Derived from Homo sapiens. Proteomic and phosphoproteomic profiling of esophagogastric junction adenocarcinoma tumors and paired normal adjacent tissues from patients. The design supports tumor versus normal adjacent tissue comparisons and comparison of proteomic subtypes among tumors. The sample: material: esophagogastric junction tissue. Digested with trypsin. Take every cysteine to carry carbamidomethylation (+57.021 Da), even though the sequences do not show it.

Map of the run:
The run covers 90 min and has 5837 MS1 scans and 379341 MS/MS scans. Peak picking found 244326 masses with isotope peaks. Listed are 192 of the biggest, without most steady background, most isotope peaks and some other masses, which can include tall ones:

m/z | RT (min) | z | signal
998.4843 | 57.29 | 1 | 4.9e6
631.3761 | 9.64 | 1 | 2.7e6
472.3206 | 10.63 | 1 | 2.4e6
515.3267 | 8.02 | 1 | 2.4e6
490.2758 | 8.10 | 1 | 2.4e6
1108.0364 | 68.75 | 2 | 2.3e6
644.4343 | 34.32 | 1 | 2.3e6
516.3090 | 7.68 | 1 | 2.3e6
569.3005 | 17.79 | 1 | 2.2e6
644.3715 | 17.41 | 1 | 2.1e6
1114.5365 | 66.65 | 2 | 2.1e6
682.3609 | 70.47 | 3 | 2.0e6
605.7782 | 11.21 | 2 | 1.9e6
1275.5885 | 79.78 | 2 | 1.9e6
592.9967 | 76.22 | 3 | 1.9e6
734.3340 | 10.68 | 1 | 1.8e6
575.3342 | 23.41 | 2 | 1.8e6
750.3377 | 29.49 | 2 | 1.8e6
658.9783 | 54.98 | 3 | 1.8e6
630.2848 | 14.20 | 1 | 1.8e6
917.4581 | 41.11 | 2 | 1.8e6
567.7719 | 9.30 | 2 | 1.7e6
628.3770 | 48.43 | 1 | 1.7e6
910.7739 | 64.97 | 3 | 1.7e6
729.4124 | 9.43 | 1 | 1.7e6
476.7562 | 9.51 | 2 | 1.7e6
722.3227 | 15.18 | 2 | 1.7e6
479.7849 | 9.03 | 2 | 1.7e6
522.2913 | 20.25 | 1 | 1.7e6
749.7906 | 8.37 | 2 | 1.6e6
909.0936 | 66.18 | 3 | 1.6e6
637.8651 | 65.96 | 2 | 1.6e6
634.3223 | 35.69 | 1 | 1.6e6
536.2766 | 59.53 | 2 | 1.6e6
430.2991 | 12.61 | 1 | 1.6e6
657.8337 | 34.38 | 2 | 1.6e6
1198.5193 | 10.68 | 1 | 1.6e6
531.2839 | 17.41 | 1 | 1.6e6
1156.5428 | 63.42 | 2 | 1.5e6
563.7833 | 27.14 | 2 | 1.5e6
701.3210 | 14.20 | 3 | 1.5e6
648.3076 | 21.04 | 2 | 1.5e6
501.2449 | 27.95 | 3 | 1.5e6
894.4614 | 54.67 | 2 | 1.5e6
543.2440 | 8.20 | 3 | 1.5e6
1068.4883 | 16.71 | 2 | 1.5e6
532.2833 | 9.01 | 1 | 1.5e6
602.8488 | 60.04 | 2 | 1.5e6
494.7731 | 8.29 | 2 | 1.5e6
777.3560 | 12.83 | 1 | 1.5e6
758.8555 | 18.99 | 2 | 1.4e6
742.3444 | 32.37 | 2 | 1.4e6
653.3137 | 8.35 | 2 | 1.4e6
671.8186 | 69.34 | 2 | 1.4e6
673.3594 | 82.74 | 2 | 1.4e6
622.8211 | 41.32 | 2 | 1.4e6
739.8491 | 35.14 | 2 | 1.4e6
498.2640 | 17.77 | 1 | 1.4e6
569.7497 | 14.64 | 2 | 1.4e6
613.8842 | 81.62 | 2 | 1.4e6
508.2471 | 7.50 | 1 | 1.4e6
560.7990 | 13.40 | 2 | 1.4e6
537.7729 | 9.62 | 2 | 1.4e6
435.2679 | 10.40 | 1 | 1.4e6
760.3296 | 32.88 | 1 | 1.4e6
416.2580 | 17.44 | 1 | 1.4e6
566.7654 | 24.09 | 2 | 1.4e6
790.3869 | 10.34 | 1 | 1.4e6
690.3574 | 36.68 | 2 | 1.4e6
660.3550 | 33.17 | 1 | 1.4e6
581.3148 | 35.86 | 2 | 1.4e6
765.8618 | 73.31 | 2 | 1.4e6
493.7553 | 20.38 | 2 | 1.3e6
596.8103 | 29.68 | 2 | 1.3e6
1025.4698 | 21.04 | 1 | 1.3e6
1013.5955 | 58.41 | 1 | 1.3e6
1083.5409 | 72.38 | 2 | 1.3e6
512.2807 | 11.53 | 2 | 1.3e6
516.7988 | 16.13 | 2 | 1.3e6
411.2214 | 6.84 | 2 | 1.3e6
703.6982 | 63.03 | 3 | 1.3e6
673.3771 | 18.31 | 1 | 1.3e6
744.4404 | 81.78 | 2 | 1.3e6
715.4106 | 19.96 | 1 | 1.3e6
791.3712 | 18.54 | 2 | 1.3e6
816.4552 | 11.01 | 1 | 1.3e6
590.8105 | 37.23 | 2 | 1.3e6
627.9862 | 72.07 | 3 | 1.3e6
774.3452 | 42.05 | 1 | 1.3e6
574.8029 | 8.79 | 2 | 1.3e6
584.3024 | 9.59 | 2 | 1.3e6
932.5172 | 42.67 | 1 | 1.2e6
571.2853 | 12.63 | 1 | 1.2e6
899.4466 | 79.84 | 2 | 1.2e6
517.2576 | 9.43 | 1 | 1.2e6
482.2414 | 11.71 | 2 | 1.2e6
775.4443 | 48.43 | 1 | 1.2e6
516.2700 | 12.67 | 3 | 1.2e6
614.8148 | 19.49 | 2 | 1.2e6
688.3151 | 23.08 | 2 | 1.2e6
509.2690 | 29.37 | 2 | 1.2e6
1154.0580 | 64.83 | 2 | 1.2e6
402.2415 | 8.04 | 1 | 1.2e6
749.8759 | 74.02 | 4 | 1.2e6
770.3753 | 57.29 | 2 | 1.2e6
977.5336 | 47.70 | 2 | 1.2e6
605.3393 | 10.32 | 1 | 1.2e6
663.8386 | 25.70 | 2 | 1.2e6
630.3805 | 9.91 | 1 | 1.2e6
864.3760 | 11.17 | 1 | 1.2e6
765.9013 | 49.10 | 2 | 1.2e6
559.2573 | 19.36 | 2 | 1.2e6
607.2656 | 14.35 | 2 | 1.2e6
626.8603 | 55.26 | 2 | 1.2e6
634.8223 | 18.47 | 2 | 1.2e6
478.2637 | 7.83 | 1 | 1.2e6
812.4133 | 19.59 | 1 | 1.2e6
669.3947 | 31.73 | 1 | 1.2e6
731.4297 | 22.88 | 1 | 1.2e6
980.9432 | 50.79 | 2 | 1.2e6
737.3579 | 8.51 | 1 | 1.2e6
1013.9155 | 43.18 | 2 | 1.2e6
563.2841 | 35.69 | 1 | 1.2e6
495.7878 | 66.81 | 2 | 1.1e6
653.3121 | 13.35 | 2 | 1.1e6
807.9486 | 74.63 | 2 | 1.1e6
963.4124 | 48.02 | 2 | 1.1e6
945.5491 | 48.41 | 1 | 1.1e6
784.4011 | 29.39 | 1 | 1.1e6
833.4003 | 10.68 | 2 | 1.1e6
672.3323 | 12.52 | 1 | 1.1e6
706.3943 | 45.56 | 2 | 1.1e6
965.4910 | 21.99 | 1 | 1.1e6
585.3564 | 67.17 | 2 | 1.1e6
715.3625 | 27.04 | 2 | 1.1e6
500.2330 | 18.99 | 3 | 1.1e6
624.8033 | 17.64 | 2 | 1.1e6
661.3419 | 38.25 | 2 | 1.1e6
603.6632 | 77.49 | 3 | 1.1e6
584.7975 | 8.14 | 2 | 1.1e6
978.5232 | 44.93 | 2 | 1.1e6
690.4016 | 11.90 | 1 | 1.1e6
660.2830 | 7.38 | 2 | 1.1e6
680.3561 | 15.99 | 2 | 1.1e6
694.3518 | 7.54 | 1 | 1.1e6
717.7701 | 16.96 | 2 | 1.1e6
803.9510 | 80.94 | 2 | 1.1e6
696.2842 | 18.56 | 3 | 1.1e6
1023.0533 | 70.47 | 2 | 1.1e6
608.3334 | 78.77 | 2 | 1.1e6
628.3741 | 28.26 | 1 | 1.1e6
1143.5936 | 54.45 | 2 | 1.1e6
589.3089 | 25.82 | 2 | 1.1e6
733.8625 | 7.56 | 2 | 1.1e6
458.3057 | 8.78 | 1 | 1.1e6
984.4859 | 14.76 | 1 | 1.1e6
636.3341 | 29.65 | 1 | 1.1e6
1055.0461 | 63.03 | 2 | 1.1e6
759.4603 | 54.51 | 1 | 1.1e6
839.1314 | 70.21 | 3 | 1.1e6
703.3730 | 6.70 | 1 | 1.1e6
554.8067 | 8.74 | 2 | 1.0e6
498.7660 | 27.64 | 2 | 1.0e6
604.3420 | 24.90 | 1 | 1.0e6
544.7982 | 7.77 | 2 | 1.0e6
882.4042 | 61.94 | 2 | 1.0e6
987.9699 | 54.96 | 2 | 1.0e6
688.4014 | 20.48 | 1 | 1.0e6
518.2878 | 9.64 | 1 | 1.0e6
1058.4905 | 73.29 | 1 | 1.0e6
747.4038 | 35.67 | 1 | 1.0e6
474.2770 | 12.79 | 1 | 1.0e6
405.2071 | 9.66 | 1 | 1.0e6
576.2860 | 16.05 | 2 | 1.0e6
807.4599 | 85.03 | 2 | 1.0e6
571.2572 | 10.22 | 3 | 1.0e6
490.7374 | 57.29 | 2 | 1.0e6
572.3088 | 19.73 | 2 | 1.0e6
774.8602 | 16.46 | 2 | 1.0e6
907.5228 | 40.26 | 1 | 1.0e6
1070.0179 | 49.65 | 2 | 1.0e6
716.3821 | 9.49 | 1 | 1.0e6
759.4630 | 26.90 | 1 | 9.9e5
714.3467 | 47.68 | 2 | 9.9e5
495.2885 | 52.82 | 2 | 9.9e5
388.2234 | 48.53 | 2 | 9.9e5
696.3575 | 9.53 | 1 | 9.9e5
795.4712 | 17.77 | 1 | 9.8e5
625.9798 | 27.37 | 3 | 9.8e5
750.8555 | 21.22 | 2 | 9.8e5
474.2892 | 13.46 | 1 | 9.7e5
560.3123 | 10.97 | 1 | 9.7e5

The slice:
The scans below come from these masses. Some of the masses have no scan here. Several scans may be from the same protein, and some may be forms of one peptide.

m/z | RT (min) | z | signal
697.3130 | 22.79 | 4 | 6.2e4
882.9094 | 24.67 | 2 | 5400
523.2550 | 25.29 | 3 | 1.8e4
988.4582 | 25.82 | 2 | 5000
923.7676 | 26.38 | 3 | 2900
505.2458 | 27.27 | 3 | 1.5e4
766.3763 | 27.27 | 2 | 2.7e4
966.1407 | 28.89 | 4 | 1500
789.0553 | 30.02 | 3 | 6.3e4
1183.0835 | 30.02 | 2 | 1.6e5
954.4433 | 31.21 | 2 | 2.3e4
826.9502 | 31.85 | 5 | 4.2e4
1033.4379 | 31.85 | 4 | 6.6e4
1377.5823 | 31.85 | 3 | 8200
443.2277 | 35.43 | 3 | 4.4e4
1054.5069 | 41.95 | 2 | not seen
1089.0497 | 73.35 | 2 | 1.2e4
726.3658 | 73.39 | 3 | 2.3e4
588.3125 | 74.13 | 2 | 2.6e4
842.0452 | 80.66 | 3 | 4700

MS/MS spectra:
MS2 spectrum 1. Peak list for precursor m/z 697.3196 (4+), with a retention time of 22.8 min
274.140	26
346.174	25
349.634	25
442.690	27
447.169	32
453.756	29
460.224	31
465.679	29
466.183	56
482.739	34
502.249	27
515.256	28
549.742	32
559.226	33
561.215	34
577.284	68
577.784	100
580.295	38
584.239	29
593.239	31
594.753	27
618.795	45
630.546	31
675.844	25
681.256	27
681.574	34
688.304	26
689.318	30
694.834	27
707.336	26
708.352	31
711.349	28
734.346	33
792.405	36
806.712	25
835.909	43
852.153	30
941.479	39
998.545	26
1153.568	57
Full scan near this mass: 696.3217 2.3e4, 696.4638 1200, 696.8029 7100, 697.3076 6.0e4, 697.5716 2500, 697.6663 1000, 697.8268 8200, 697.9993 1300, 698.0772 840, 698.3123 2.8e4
Ions assigned:
| m/z | ion |
|---|---|
| 274.140 | VSS internal |
| 465.679 | b8 2+ |
| 577.284 | y11 2+ |
| 593.239 | b11-H2O 2+ |
| 707.336 | y13 2+ |
| 734.346 | y14-NH3 2+ |
| 792.405 | y15 2+ |
| 835.909 | y16 2+ |
| 941.479 | y9 |
| 1153.568 | y11 |
Plausible peptides:
- TMHGHDHNVSSVAIM[+15.9949]PN[+0.9840]GDHIVSASR - tentative
Source protein: Platelet-activating factor acetylhydrolase IB subunit beta (PAFAH1B1, P43034), if the peptide is right

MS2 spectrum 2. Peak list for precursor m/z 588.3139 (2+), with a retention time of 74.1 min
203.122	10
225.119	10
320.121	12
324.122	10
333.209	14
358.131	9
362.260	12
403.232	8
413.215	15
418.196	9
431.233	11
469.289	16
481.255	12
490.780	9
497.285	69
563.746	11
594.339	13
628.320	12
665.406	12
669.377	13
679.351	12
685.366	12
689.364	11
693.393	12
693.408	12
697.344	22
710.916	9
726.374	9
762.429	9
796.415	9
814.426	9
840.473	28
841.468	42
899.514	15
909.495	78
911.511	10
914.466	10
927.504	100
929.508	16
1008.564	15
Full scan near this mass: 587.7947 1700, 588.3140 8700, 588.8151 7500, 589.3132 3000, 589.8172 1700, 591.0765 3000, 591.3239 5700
Ions assigned:
| m/z | ion |
|---|---|
| 469.289 | a4 |
| 481.255 | FHPV internal |
| 497.285 | b4 |
| 594.339 | b5 |
| 679.351 | y6 |
| 693.408 | b6 |
| 840.473 | b7 |
| 899.514 | a8 |
| 909.495 | b8-H2O |
| 927.504 | b8 |
| 1008.564 | b9-H2O |
Plausible peptides:
- VIFHPVFSVM - firm
Source protein: Platelet-activating factor acetylhydrolase IB subunit beta (PAFAH1B1, P43034)

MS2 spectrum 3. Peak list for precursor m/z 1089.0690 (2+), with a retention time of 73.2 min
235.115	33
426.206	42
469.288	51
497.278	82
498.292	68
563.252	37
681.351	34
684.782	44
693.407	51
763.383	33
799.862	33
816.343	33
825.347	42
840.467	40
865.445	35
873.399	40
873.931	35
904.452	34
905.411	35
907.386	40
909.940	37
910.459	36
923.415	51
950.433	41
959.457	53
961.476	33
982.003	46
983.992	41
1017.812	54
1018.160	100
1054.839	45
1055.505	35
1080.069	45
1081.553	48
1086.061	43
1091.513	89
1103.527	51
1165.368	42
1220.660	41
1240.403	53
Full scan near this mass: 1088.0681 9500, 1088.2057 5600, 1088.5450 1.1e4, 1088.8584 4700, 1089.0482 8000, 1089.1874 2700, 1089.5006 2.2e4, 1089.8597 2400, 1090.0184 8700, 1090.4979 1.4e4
Compared with scan 2, the neutral mass is about 1001.51 Da heavier. Shared peaks include scan 2's b4, b6 and b7.
Ions assigned:
| m/z | ion |
|---|---|
| 469.288 | a4 |
| 497.278 | b4 |
| 693.407 | b6 |
| 763.383 | y7 |
| 840.467 | b7 |
| 959.457 | b18 2+ |
| 1080.069 | precursor-H2O 2+ |
Plausible peptides:
- VIFHPVFSVMVSASEDATIK - good
Source protein: Platelet-activating factor acetylhydrolase IB subunit beta (PAFAH1B1, P43034)

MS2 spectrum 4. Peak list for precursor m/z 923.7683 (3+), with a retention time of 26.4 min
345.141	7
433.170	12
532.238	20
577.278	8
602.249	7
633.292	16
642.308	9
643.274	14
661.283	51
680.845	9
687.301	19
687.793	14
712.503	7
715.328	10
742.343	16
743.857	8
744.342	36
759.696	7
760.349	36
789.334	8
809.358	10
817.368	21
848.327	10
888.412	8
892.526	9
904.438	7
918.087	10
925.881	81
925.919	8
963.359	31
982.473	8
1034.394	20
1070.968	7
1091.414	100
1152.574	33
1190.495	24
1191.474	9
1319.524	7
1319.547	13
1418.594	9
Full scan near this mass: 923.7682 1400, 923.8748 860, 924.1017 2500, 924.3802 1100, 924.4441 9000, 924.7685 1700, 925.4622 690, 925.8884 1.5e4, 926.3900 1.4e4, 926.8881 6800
Ions assigned:
| m/z | ion |
|---|---|
| 602.249 | b11 2+ |
| 642.308 | y12 2+ |
| 643.274 | b12-NH3 2+ |
| 687.301 | b13 2+ |
| 809.358 | b15 2+ |
| 918.087 | precursor-NH3 3+ |
| 1152.574 | y11 |
Plausible peptides:
- TMHGHDHNVSSVAIMPNGDHIVSASR - tentative
Source protein: Platelet-activating factor acetylhydrolase IB subunit beta (PAFAH1B1, P43034), if the peptide is right

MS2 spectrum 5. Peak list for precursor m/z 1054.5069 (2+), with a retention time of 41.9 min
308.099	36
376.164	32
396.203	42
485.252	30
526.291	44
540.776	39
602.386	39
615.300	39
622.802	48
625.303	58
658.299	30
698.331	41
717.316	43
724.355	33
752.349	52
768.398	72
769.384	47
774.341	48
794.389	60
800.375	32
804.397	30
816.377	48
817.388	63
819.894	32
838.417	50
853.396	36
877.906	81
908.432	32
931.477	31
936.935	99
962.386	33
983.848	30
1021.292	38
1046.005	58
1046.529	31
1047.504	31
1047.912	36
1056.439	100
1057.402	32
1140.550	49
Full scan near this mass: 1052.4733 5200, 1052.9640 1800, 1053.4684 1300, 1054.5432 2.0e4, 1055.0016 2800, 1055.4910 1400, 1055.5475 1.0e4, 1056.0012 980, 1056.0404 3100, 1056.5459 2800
Ions assigned:
| m/z | ion |
|---|---|
| 717.316 | b9 |
| 794.389 | y9 |
| 816.377 | b10 |
| 1046.005 | precursor-NH3 2+ |
| 1140.550 | b14 |
Plausible peptides:
- ASASGSGAQVGGPISSGSSASSVTV - tentative
Source protein: Prelamin-A/C (LMNA, P02545), if the peptide is right

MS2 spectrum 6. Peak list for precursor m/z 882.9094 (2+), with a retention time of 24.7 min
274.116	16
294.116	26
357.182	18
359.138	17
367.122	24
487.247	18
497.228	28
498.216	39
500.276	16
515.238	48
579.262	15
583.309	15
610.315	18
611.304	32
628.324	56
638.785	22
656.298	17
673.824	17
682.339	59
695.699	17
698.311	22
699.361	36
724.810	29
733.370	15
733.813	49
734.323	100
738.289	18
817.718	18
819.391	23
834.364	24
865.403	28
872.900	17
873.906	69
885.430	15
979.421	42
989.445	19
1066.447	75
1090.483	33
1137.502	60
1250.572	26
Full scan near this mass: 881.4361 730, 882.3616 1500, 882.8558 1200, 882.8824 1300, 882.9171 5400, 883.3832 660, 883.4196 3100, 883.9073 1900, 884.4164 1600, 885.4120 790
Ions assigned:
| m/z | ion |
|---|---|
| 487.247 | a5 |
| 497.228 | b5-H2O |
| 498.216 | b5-NH3 |
| 515.238 | b5 |
| 610.315 | b6-H2O |
| 611.304 | b6-NH3 |
| 628.324 | b6 |
| 673.824 | y12-NH3 2+ |
| 682.339 | y12 2+ |
| 699.361 | b7 |
| 819.391 | y7 |
| 873.906 | precursor-H2O 2+ |
| 979.421 | y8 |
| 1066.447 | y9 |
| 1137.502 | y10 |
| 1250.572 | y11 |
Plausible peptides:
- QDGTLIASCSNDQTVR - good
Source protein: Platelet-activating factor acetylhydrolase IB subunit beta (PAFAH1B1, P43034)

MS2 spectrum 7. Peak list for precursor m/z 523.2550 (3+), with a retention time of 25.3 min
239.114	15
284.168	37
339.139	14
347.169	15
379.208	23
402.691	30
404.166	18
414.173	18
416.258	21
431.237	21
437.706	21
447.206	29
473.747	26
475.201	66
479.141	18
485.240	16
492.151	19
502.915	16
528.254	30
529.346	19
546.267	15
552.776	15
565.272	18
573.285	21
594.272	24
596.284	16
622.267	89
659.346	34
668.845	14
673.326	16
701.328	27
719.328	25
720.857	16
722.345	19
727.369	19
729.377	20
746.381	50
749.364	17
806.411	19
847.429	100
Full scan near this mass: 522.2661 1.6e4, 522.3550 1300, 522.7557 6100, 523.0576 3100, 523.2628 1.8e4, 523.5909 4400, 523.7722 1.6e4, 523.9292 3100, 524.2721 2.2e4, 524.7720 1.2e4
Ions assigned:
| m/z | ion |
|---|---|
| 284.168 | y2 |
| 402.691 | b7-H2O 2+ |
| 404.166 | HEH internal |
| 414.173 | EHF internal |
| 431.237 | y3 |
| 447.206 | a4 |
| 473.747 | y8 2+ |
| 475.201 | b4 |
| 528.254 | y4-H2O |
| 546.267 | y4 |
| 594.272 | a5 |
| 622.267 | b5 |
| 659.346 | y5 |
| 746.381 | y6 |
| 847.429 | y7 |
Plausible peptides:
- AHEHFVTSLDFHK - firm
Source protein: Platelet-activating factor acetylhydrolase IB subunit beta (PAFAH1B1, P43034)

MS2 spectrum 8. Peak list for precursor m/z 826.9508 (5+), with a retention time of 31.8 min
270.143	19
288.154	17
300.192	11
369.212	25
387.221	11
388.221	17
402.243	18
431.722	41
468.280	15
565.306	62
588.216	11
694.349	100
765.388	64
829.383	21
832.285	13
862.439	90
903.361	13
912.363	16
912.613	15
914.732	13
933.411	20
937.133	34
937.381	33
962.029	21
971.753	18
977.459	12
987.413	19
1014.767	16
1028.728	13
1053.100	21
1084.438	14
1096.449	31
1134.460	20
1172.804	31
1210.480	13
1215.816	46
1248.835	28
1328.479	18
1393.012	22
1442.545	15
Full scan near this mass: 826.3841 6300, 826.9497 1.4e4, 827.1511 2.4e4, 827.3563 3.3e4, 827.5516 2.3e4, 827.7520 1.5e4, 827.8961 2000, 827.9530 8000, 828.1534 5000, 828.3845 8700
Ions assigned:
| m/z | ion |
|---|---|
| 270.143 | b3-H2O |
| 288.154 | b3 |
| 300.192 | VTV internal |
| 369.212 | b4-H2O |
| 387.221 | b4 |
| 402.243 | y3 |
| 431.722 | y7 2+ |
| 468.280 | b5-H2O |
| 565.306 | y4 |
| 694.349 | y5 |
| 765.388 | y6 |
| 862.439 | y7 |
| 933.411 | y25 3+ |
| 937.381 | y17 2+ |
| 971.753 | y26 3+ |
| 977.459 | y8 |
| 1014.767 | y27 3+ |
| 1053.100 | y28 3+ |
| 1134.460 | y30 3+ |
| 1172.804 | y31 3+ |
| 1215.816 | y32 3+ |
| 1248.835 | y33 3+ |
Plausible peptides:
- SVTVVEDDEDEDGDDLLHHHHGSHCSSSGDPAEYNLR - good
Source protein: Prelamin-A/C (LMNA, P02545)

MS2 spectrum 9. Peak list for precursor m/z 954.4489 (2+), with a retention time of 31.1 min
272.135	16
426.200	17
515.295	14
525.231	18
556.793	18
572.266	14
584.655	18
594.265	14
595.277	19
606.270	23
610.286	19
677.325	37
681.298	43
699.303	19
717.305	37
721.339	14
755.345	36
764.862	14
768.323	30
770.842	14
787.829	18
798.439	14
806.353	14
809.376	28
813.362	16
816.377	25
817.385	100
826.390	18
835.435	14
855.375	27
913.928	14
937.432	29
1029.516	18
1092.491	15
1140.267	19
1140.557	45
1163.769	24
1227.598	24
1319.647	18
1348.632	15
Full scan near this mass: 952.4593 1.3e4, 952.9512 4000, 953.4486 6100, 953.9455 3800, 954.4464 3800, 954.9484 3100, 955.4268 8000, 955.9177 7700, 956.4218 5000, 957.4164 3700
Ions assigned:
| m/z | ion |
|---|---|
| 594.265 | y7 |
| 681.298 | y8 |
| 699.303 | b9-H2O |
| 717.305 | b9 |
| 768.323 | y9 |
| 816.377 | b10 |
| 855.375 | b11-H2O |
| 1092.491 | y13 |
| 1140.557 | b14 |
| 1227.598 | b15 |
| 1319.647 | y15 |
Plausible peptides:
- ASASGSGAQVGGPISSGSSASSV - good
Source protein: Prelamin-A/C (LMNA, P02545)

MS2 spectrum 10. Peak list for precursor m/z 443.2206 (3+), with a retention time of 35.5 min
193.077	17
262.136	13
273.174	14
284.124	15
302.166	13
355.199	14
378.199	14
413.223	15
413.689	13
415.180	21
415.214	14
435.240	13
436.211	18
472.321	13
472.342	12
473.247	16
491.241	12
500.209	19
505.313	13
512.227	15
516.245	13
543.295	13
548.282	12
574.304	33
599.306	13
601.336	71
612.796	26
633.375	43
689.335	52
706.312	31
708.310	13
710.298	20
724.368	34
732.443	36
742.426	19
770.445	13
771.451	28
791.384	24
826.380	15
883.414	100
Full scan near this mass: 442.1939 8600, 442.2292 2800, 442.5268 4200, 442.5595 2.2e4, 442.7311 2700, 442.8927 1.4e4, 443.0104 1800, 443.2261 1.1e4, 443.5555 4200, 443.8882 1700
Ions assigned:
| m/z | ion |
|---|---|
| 548.282 | y9 2+ |
| 574.304 | y4 |
| 689.335 | y5 |
| 826.380 | y6 |
| 883.414 | y7 |
Plausible peptides:
- MTLVGHDNWVR - firm
Source protein: Platelet-activating factor acetylhydrolase IB subunit beta (PAFAH1B1, P43034)

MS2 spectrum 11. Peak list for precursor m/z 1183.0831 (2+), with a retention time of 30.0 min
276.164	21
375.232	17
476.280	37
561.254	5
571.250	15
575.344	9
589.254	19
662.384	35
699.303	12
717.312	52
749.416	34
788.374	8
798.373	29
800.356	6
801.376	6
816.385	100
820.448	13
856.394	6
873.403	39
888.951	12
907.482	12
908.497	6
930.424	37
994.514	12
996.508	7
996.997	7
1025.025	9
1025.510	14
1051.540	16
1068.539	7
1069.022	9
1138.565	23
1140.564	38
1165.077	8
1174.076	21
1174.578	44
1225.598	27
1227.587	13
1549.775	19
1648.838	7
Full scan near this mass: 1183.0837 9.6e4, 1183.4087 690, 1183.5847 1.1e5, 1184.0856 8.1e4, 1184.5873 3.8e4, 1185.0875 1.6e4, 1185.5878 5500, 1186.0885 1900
Relative to scan 9, this peptide measures about 457.27 Da heavier. Recurring here: that scan's b9, b10, b14 and b15. Shifted by that mass: scan 9's y7 to 1051.540 (y11 here), y8 to 1138.565 (y12 here), y9 to 1225.598 (y13 here), y13 to 1549.775 (y17 here).
Ions assigned:
| m/z | ion |
|---|---|
| 276.164 | y2 |
| 375.232 | y3 |
| 476.280 | y4 |
| 571.250 | b8-H2O |
| 575.344 | y5 |
| 589.254 | b8 |
| 662.384 | y6 |
| 699.303 | b9-H2O |
| 717.312 | b9 |
| 749.416 | y7 |
| 798.373 | b10-H2O |
| 816.385 | b10 |
| 820.448 | y8 |
| 856.394 | b11-NH3 |
| 873.403 | b11 |
| 888.951 | y19 2+ |
| 907.482 | y9 |
| 930.424 | b12 |
| 994.514 | y10 |
| 996.508 | y22 2+ |
| 1025.025 | y23 2+ |
| 1051.540 | y11 |
| 1068.539 | y24 2+ |
| 1138.565 | y12 |
| 1140.564 | b14 |
| 1174.076 | precursor-H2O 2+ |
| 1174.578 | precursor-NH3 2+ |
| 1225.598 | y13 |
| 1227.587 | b15 |
| 1549.775 | y17 |
| 1648.838 | y18 |
Plausible peptides:
- ASASGSGAQVGGPISSGSSASSVTVTR - firm
Source protein: Prelamin-A/C (LMNA, P02545)

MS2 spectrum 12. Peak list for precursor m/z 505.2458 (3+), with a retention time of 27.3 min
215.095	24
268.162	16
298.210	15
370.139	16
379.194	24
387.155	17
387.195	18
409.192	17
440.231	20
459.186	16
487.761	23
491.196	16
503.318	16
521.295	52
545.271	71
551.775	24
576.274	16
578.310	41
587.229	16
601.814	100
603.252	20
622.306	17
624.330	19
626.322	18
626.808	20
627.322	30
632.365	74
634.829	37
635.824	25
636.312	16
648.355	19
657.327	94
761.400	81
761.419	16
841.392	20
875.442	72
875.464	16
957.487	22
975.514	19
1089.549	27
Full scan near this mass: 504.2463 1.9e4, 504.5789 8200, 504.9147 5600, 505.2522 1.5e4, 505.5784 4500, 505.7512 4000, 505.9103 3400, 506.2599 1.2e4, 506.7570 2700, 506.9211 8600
Ions assigned:
| m/z | ion |
|---|---|
| 487.761 | y8 2+ |
| 503.318 | y4 |
| 545.271 | y9 2+ |
| 601.814 | y10 2+ |
| 632.365 | y5 |
| 657.327 | y11 2+ |
| 761.400 | y6 |
| 875.442 | y7 |
| 957.487 | y8-NH3 |
| 1089.549 | y9 |
Plausible peptides:
- EAE[-18.0106]LDVNEELDKK - good
- E[-18.0106]AELDVNEELDKK - speculative
The site of the modification is ambiguous.
Source protein: Platelet-activating factor acetylhydrolase IB subunit beta (PAFAH1B1, P43034)

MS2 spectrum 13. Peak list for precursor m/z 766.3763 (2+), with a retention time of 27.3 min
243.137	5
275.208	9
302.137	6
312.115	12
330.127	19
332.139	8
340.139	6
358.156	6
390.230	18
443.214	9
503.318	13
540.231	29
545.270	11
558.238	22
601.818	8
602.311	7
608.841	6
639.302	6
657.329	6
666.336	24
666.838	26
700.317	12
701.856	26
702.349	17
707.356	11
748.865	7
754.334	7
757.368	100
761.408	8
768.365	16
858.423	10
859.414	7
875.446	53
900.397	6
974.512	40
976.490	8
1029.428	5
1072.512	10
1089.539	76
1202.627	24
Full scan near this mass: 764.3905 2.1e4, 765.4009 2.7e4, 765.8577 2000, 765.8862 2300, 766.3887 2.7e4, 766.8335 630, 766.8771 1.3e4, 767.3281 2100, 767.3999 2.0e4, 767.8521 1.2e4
Relative to scan 12, this peptide measures about 18.02 Da heavier. Shared peaks include scan 12's y4, y6, y7, y9, y9 2+ and y10 2+. Moved by the same mass, divided by the ion's charge: that scan's y11 2+ to 666.336.
Ions assigned:
| m/z | ion |
|---|---|
| 275.208 | y2 |
| 302.137 | a3 |
| 312.115 | b3-H2O |
| 330.127 | b3 |
| 390.230 | y3 |
| 443.214 | b4 |
| 503.318 | y4 |
| 540.231 | b5-H2O |
| 545.270 | y9 2+ |
| 558.238 | b5 |
| 601.818 | y10 2+ |
| 639.302 | b6-H2O |
| 657.329 | y11-H2O 2+ |
| 666.336 | y11 2+ |
| 666.838 | y11 2+ M+1 |
| 701.856 | y12 2+ |
| 754.334 | b7-NH3 |
| 757.368 | precursor-H2O 2+ |
| 761.408 | y6 |
| 858.423 | y7-NH3 |
| 875.446 | y7 |
| 900.397 | b8 |
| 974.512 | y8 |
| 1029.428 | b9 |
| 1072.512 | y9-NH3 |
| 1089.539 | y9 |
| 1202.627 | y10 |
Plausible peptides:
- EAELDVNEELDKK - firm
Source protein: Platelet-activating factor acetylhydrolase IB subunit beta (PAFAH1B1, P43034)

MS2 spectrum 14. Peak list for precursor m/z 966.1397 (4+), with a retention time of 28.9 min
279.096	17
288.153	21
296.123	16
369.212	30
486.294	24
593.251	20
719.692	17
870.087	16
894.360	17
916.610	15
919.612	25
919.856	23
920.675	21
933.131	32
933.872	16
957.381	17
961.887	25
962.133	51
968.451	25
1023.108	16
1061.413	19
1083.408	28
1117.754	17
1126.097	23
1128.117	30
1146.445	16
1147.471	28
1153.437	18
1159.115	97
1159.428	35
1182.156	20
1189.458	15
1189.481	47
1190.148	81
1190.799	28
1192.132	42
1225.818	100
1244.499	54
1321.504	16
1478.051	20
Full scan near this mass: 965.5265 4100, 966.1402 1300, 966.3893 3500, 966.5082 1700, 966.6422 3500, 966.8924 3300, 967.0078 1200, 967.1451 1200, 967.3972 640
Compared with scan 8, the neutral mass is about 269.19 Da lighter. Shared peaks include that scan's b3. Moved by the same mass, divided by the ion's charge: scan 8's y4 to 296.123 (y2 here), y7 to 593.251 (y5 here), y32 3+ to 1126.097 (y30 3+ here), y33 3+ to 1159.115 (y31 3+ here).
Ions assigned:
| m/z | ion |
|---|---|
| 279.096 | y2-NH3 |
| 288.153 | b3 |
| 296.123 | y2 |
| 369.212 | b4-H2O |
| 486.294 | b5 |
| 593.251 | y5 |
| 919.612 | y33 4+ |
| 919.856 | y33 4+ M+1 |
| 961.887 | precursor-NH3 4+ |
| 962.133 | precursor-NH3 4+ M+1 |
| 1126.097 | y30 3+ |
| 1146.445 | b32 3+ |
| 1159.115 | y31 3+ |
| 1189.481 | b33 3+ |
| 1192.132 | y32 3+ |
| 1225.818 | y33 3+ |
Plausible peptides:
- SVTVVEDDEDEDGDDLLHHHHGSHCSSSGDPAEYN - tentative
Source protein: Prelamin-A/C (LMNA, P02545), if the peptide is right

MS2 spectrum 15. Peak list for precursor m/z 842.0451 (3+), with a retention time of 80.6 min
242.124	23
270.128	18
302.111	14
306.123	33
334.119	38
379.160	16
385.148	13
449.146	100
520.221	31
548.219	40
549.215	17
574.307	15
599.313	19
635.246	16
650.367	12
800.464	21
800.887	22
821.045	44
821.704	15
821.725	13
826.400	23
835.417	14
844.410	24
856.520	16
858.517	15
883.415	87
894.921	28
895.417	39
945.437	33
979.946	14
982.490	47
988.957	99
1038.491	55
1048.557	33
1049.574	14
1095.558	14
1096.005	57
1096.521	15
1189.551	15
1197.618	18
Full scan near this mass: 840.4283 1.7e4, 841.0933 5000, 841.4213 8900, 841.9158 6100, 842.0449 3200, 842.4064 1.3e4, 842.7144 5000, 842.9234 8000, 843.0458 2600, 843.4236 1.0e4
Ions assigned:
| m/z | ion |
|---|---|
| 302.111 | WD internal |
| 306.123 | a2 |
| 334.119 | b2 |
| 385.148 | b3-CH4SO |
| 449.146 | b3 |
| 520.221 | a4 |
| 548.219 | b4 |
| 574.307 | y4 |
| 635.246 | b5 |
| 800.887 | y13 2+ |
| 826.400 | y6 |
| 883.415 | y7 |
| 894.921 | y15 2+ |
| 895.417 | y15 2+ M+1 |
| 945.437 | y16 2+ |
| 979.946 | y17-H2O 2+ |
| 982.490 | y8 |
| 988.957 | y17 2+ |
| 1038.491 | y18 2+ |
| 1095.558 | y9 |
| 1096.005 | y19 2+ |
Plausible peptides:
- M[+15.9949]WDVSTGMCLMTLVGHDNWVR - firm
Source protein: Platelet-activating factor acetylhydrolase IB subunit beta (PAFAH1B1, P43034)

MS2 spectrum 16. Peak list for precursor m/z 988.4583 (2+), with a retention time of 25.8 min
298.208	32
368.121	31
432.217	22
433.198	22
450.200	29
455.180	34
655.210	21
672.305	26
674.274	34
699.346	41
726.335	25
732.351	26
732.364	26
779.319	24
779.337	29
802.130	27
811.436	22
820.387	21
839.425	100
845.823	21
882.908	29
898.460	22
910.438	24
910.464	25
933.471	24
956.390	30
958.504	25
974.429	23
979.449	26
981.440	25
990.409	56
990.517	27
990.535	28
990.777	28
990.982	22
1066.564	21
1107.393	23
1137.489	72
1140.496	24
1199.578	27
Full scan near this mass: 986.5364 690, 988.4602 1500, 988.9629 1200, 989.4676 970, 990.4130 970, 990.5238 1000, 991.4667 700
Against scan 6, this peptide measures about 211.10 Da heavier. The peaks in common include scan 6's y10. Moved by the same mass: scan 6's b5 to 726.335 (b7 here), b6 to 839.425 (b8 here), b7 to 910.464 (b9 here).
Ions assigned:
| m/z | ion |
|---|---|
| 455.180 | b4 |
| 726.335 | b7 |
| 732.364 | y6 |
| 839.425 | b8 |
| 882.908 | y16 2+ |
| 910.464 | b9 |
| 979.449 | precursor-H2O 2+ |
| 1137.489 | y10 |
| 1140.496 | b11-NH3 |
Plausible peptides:
- PNQDGTLIASCSNDQTVR - fair
Source protein: Platelet-activating factor acetylhydrolase IB subunit beta (PAFAH1B1, P43034), if the peptide is right

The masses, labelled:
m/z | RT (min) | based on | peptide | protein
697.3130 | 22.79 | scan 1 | TMHGHDHNVSSVAIM[+15.9949]PN[+0.9840]GDHIVSASR (uncertain) | PAFAH1B1, if the peptide is right
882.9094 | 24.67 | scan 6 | QDGTLIASCSNDQTVR | PAFAH1B1
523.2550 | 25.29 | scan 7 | AHEHFVTSLDFHK | PAFAH1B1
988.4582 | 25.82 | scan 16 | PNQDGTLIASCSNDQTVR (uncertain) | PAFAH1B1, if the peptide is right
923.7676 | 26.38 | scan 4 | TMHGHDHNVSSVAIMPNGDHIVSASR (uncertain) | PAFAH1B1, if the peptide is right
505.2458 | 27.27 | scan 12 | EAE[-18.0106]LDVNEELDKK (site uncertain) | PAFAH1B1
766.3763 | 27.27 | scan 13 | EAELDVNEELDKK | PAFAH1B1
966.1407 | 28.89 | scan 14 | SVTVVEDDEDEDGDDLLHHHHGSHCSSSGDPAEYN (uncertain) | LMNA, if the peptide is right
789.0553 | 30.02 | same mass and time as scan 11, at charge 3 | ASASGSGAQVGGPISSGSSASSVTVTR | LMNA
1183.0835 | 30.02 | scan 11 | ASASGSGAQVGGPISSGSSASSVTVTR | LMNA
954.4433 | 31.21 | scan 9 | ASASGSGAQVGGPISSGSSASSV | LMNA
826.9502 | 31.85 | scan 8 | SVTVVEDDEDEDGDDLLHHHHGSHCSSSGDPAEYNLR | LMNA
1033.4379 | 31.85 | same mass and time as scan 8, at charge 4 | SVTVVEDDEDEDGDDLLHHHHGSHCSSSGDPAEYNLR | LMNA
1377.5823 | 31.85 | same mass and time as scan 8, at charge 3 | SVTVVEDDEDEDGDDLLHHHHGSHCSSSGDPAEYNLR | LMNA
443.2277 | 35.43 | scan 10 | MTLVGHDNWVR | PAFAH1B1
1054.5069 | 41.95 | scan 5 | ASASGSGAQVGGPISSGSSASSVTV (uncertain) | LMNA, if the peptide is right
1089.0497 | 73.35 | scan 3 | VIFHPVFSVMVSASEDATIK | PAFAH1B1
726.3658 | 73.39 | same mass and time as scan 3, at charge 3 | VIFHPVFSVMVSASEDATIK | PAFAH1B1
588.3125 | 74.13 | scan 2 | VIFHPVFSVM | PAFAH1B1
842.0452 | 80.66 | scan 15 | M[+15.9949]WDVSTGMCLMTLVGHDNWVR | PAFAH1B1

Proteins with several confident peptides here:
- Scans 2, 3, 6, 7, 10, 12, 13 and 15: 7 peptides of Platelet-activating factor acetylhydrolase IB subunit beta (PAFAH1B1, P43034). These scans cover residues 34-46, 114-133, 244-259, 322-342 and 378-390 of its 410 residues. Scans 1, 4 and 16 may belong here too.
- Scans 8, 9 and 11: 3 peptides of Prelamin-A/C (LMNA, P02545). These scans cover residues 546-582 and 598-624 of its 664 residues. Scans 5 and 14 may belong here too.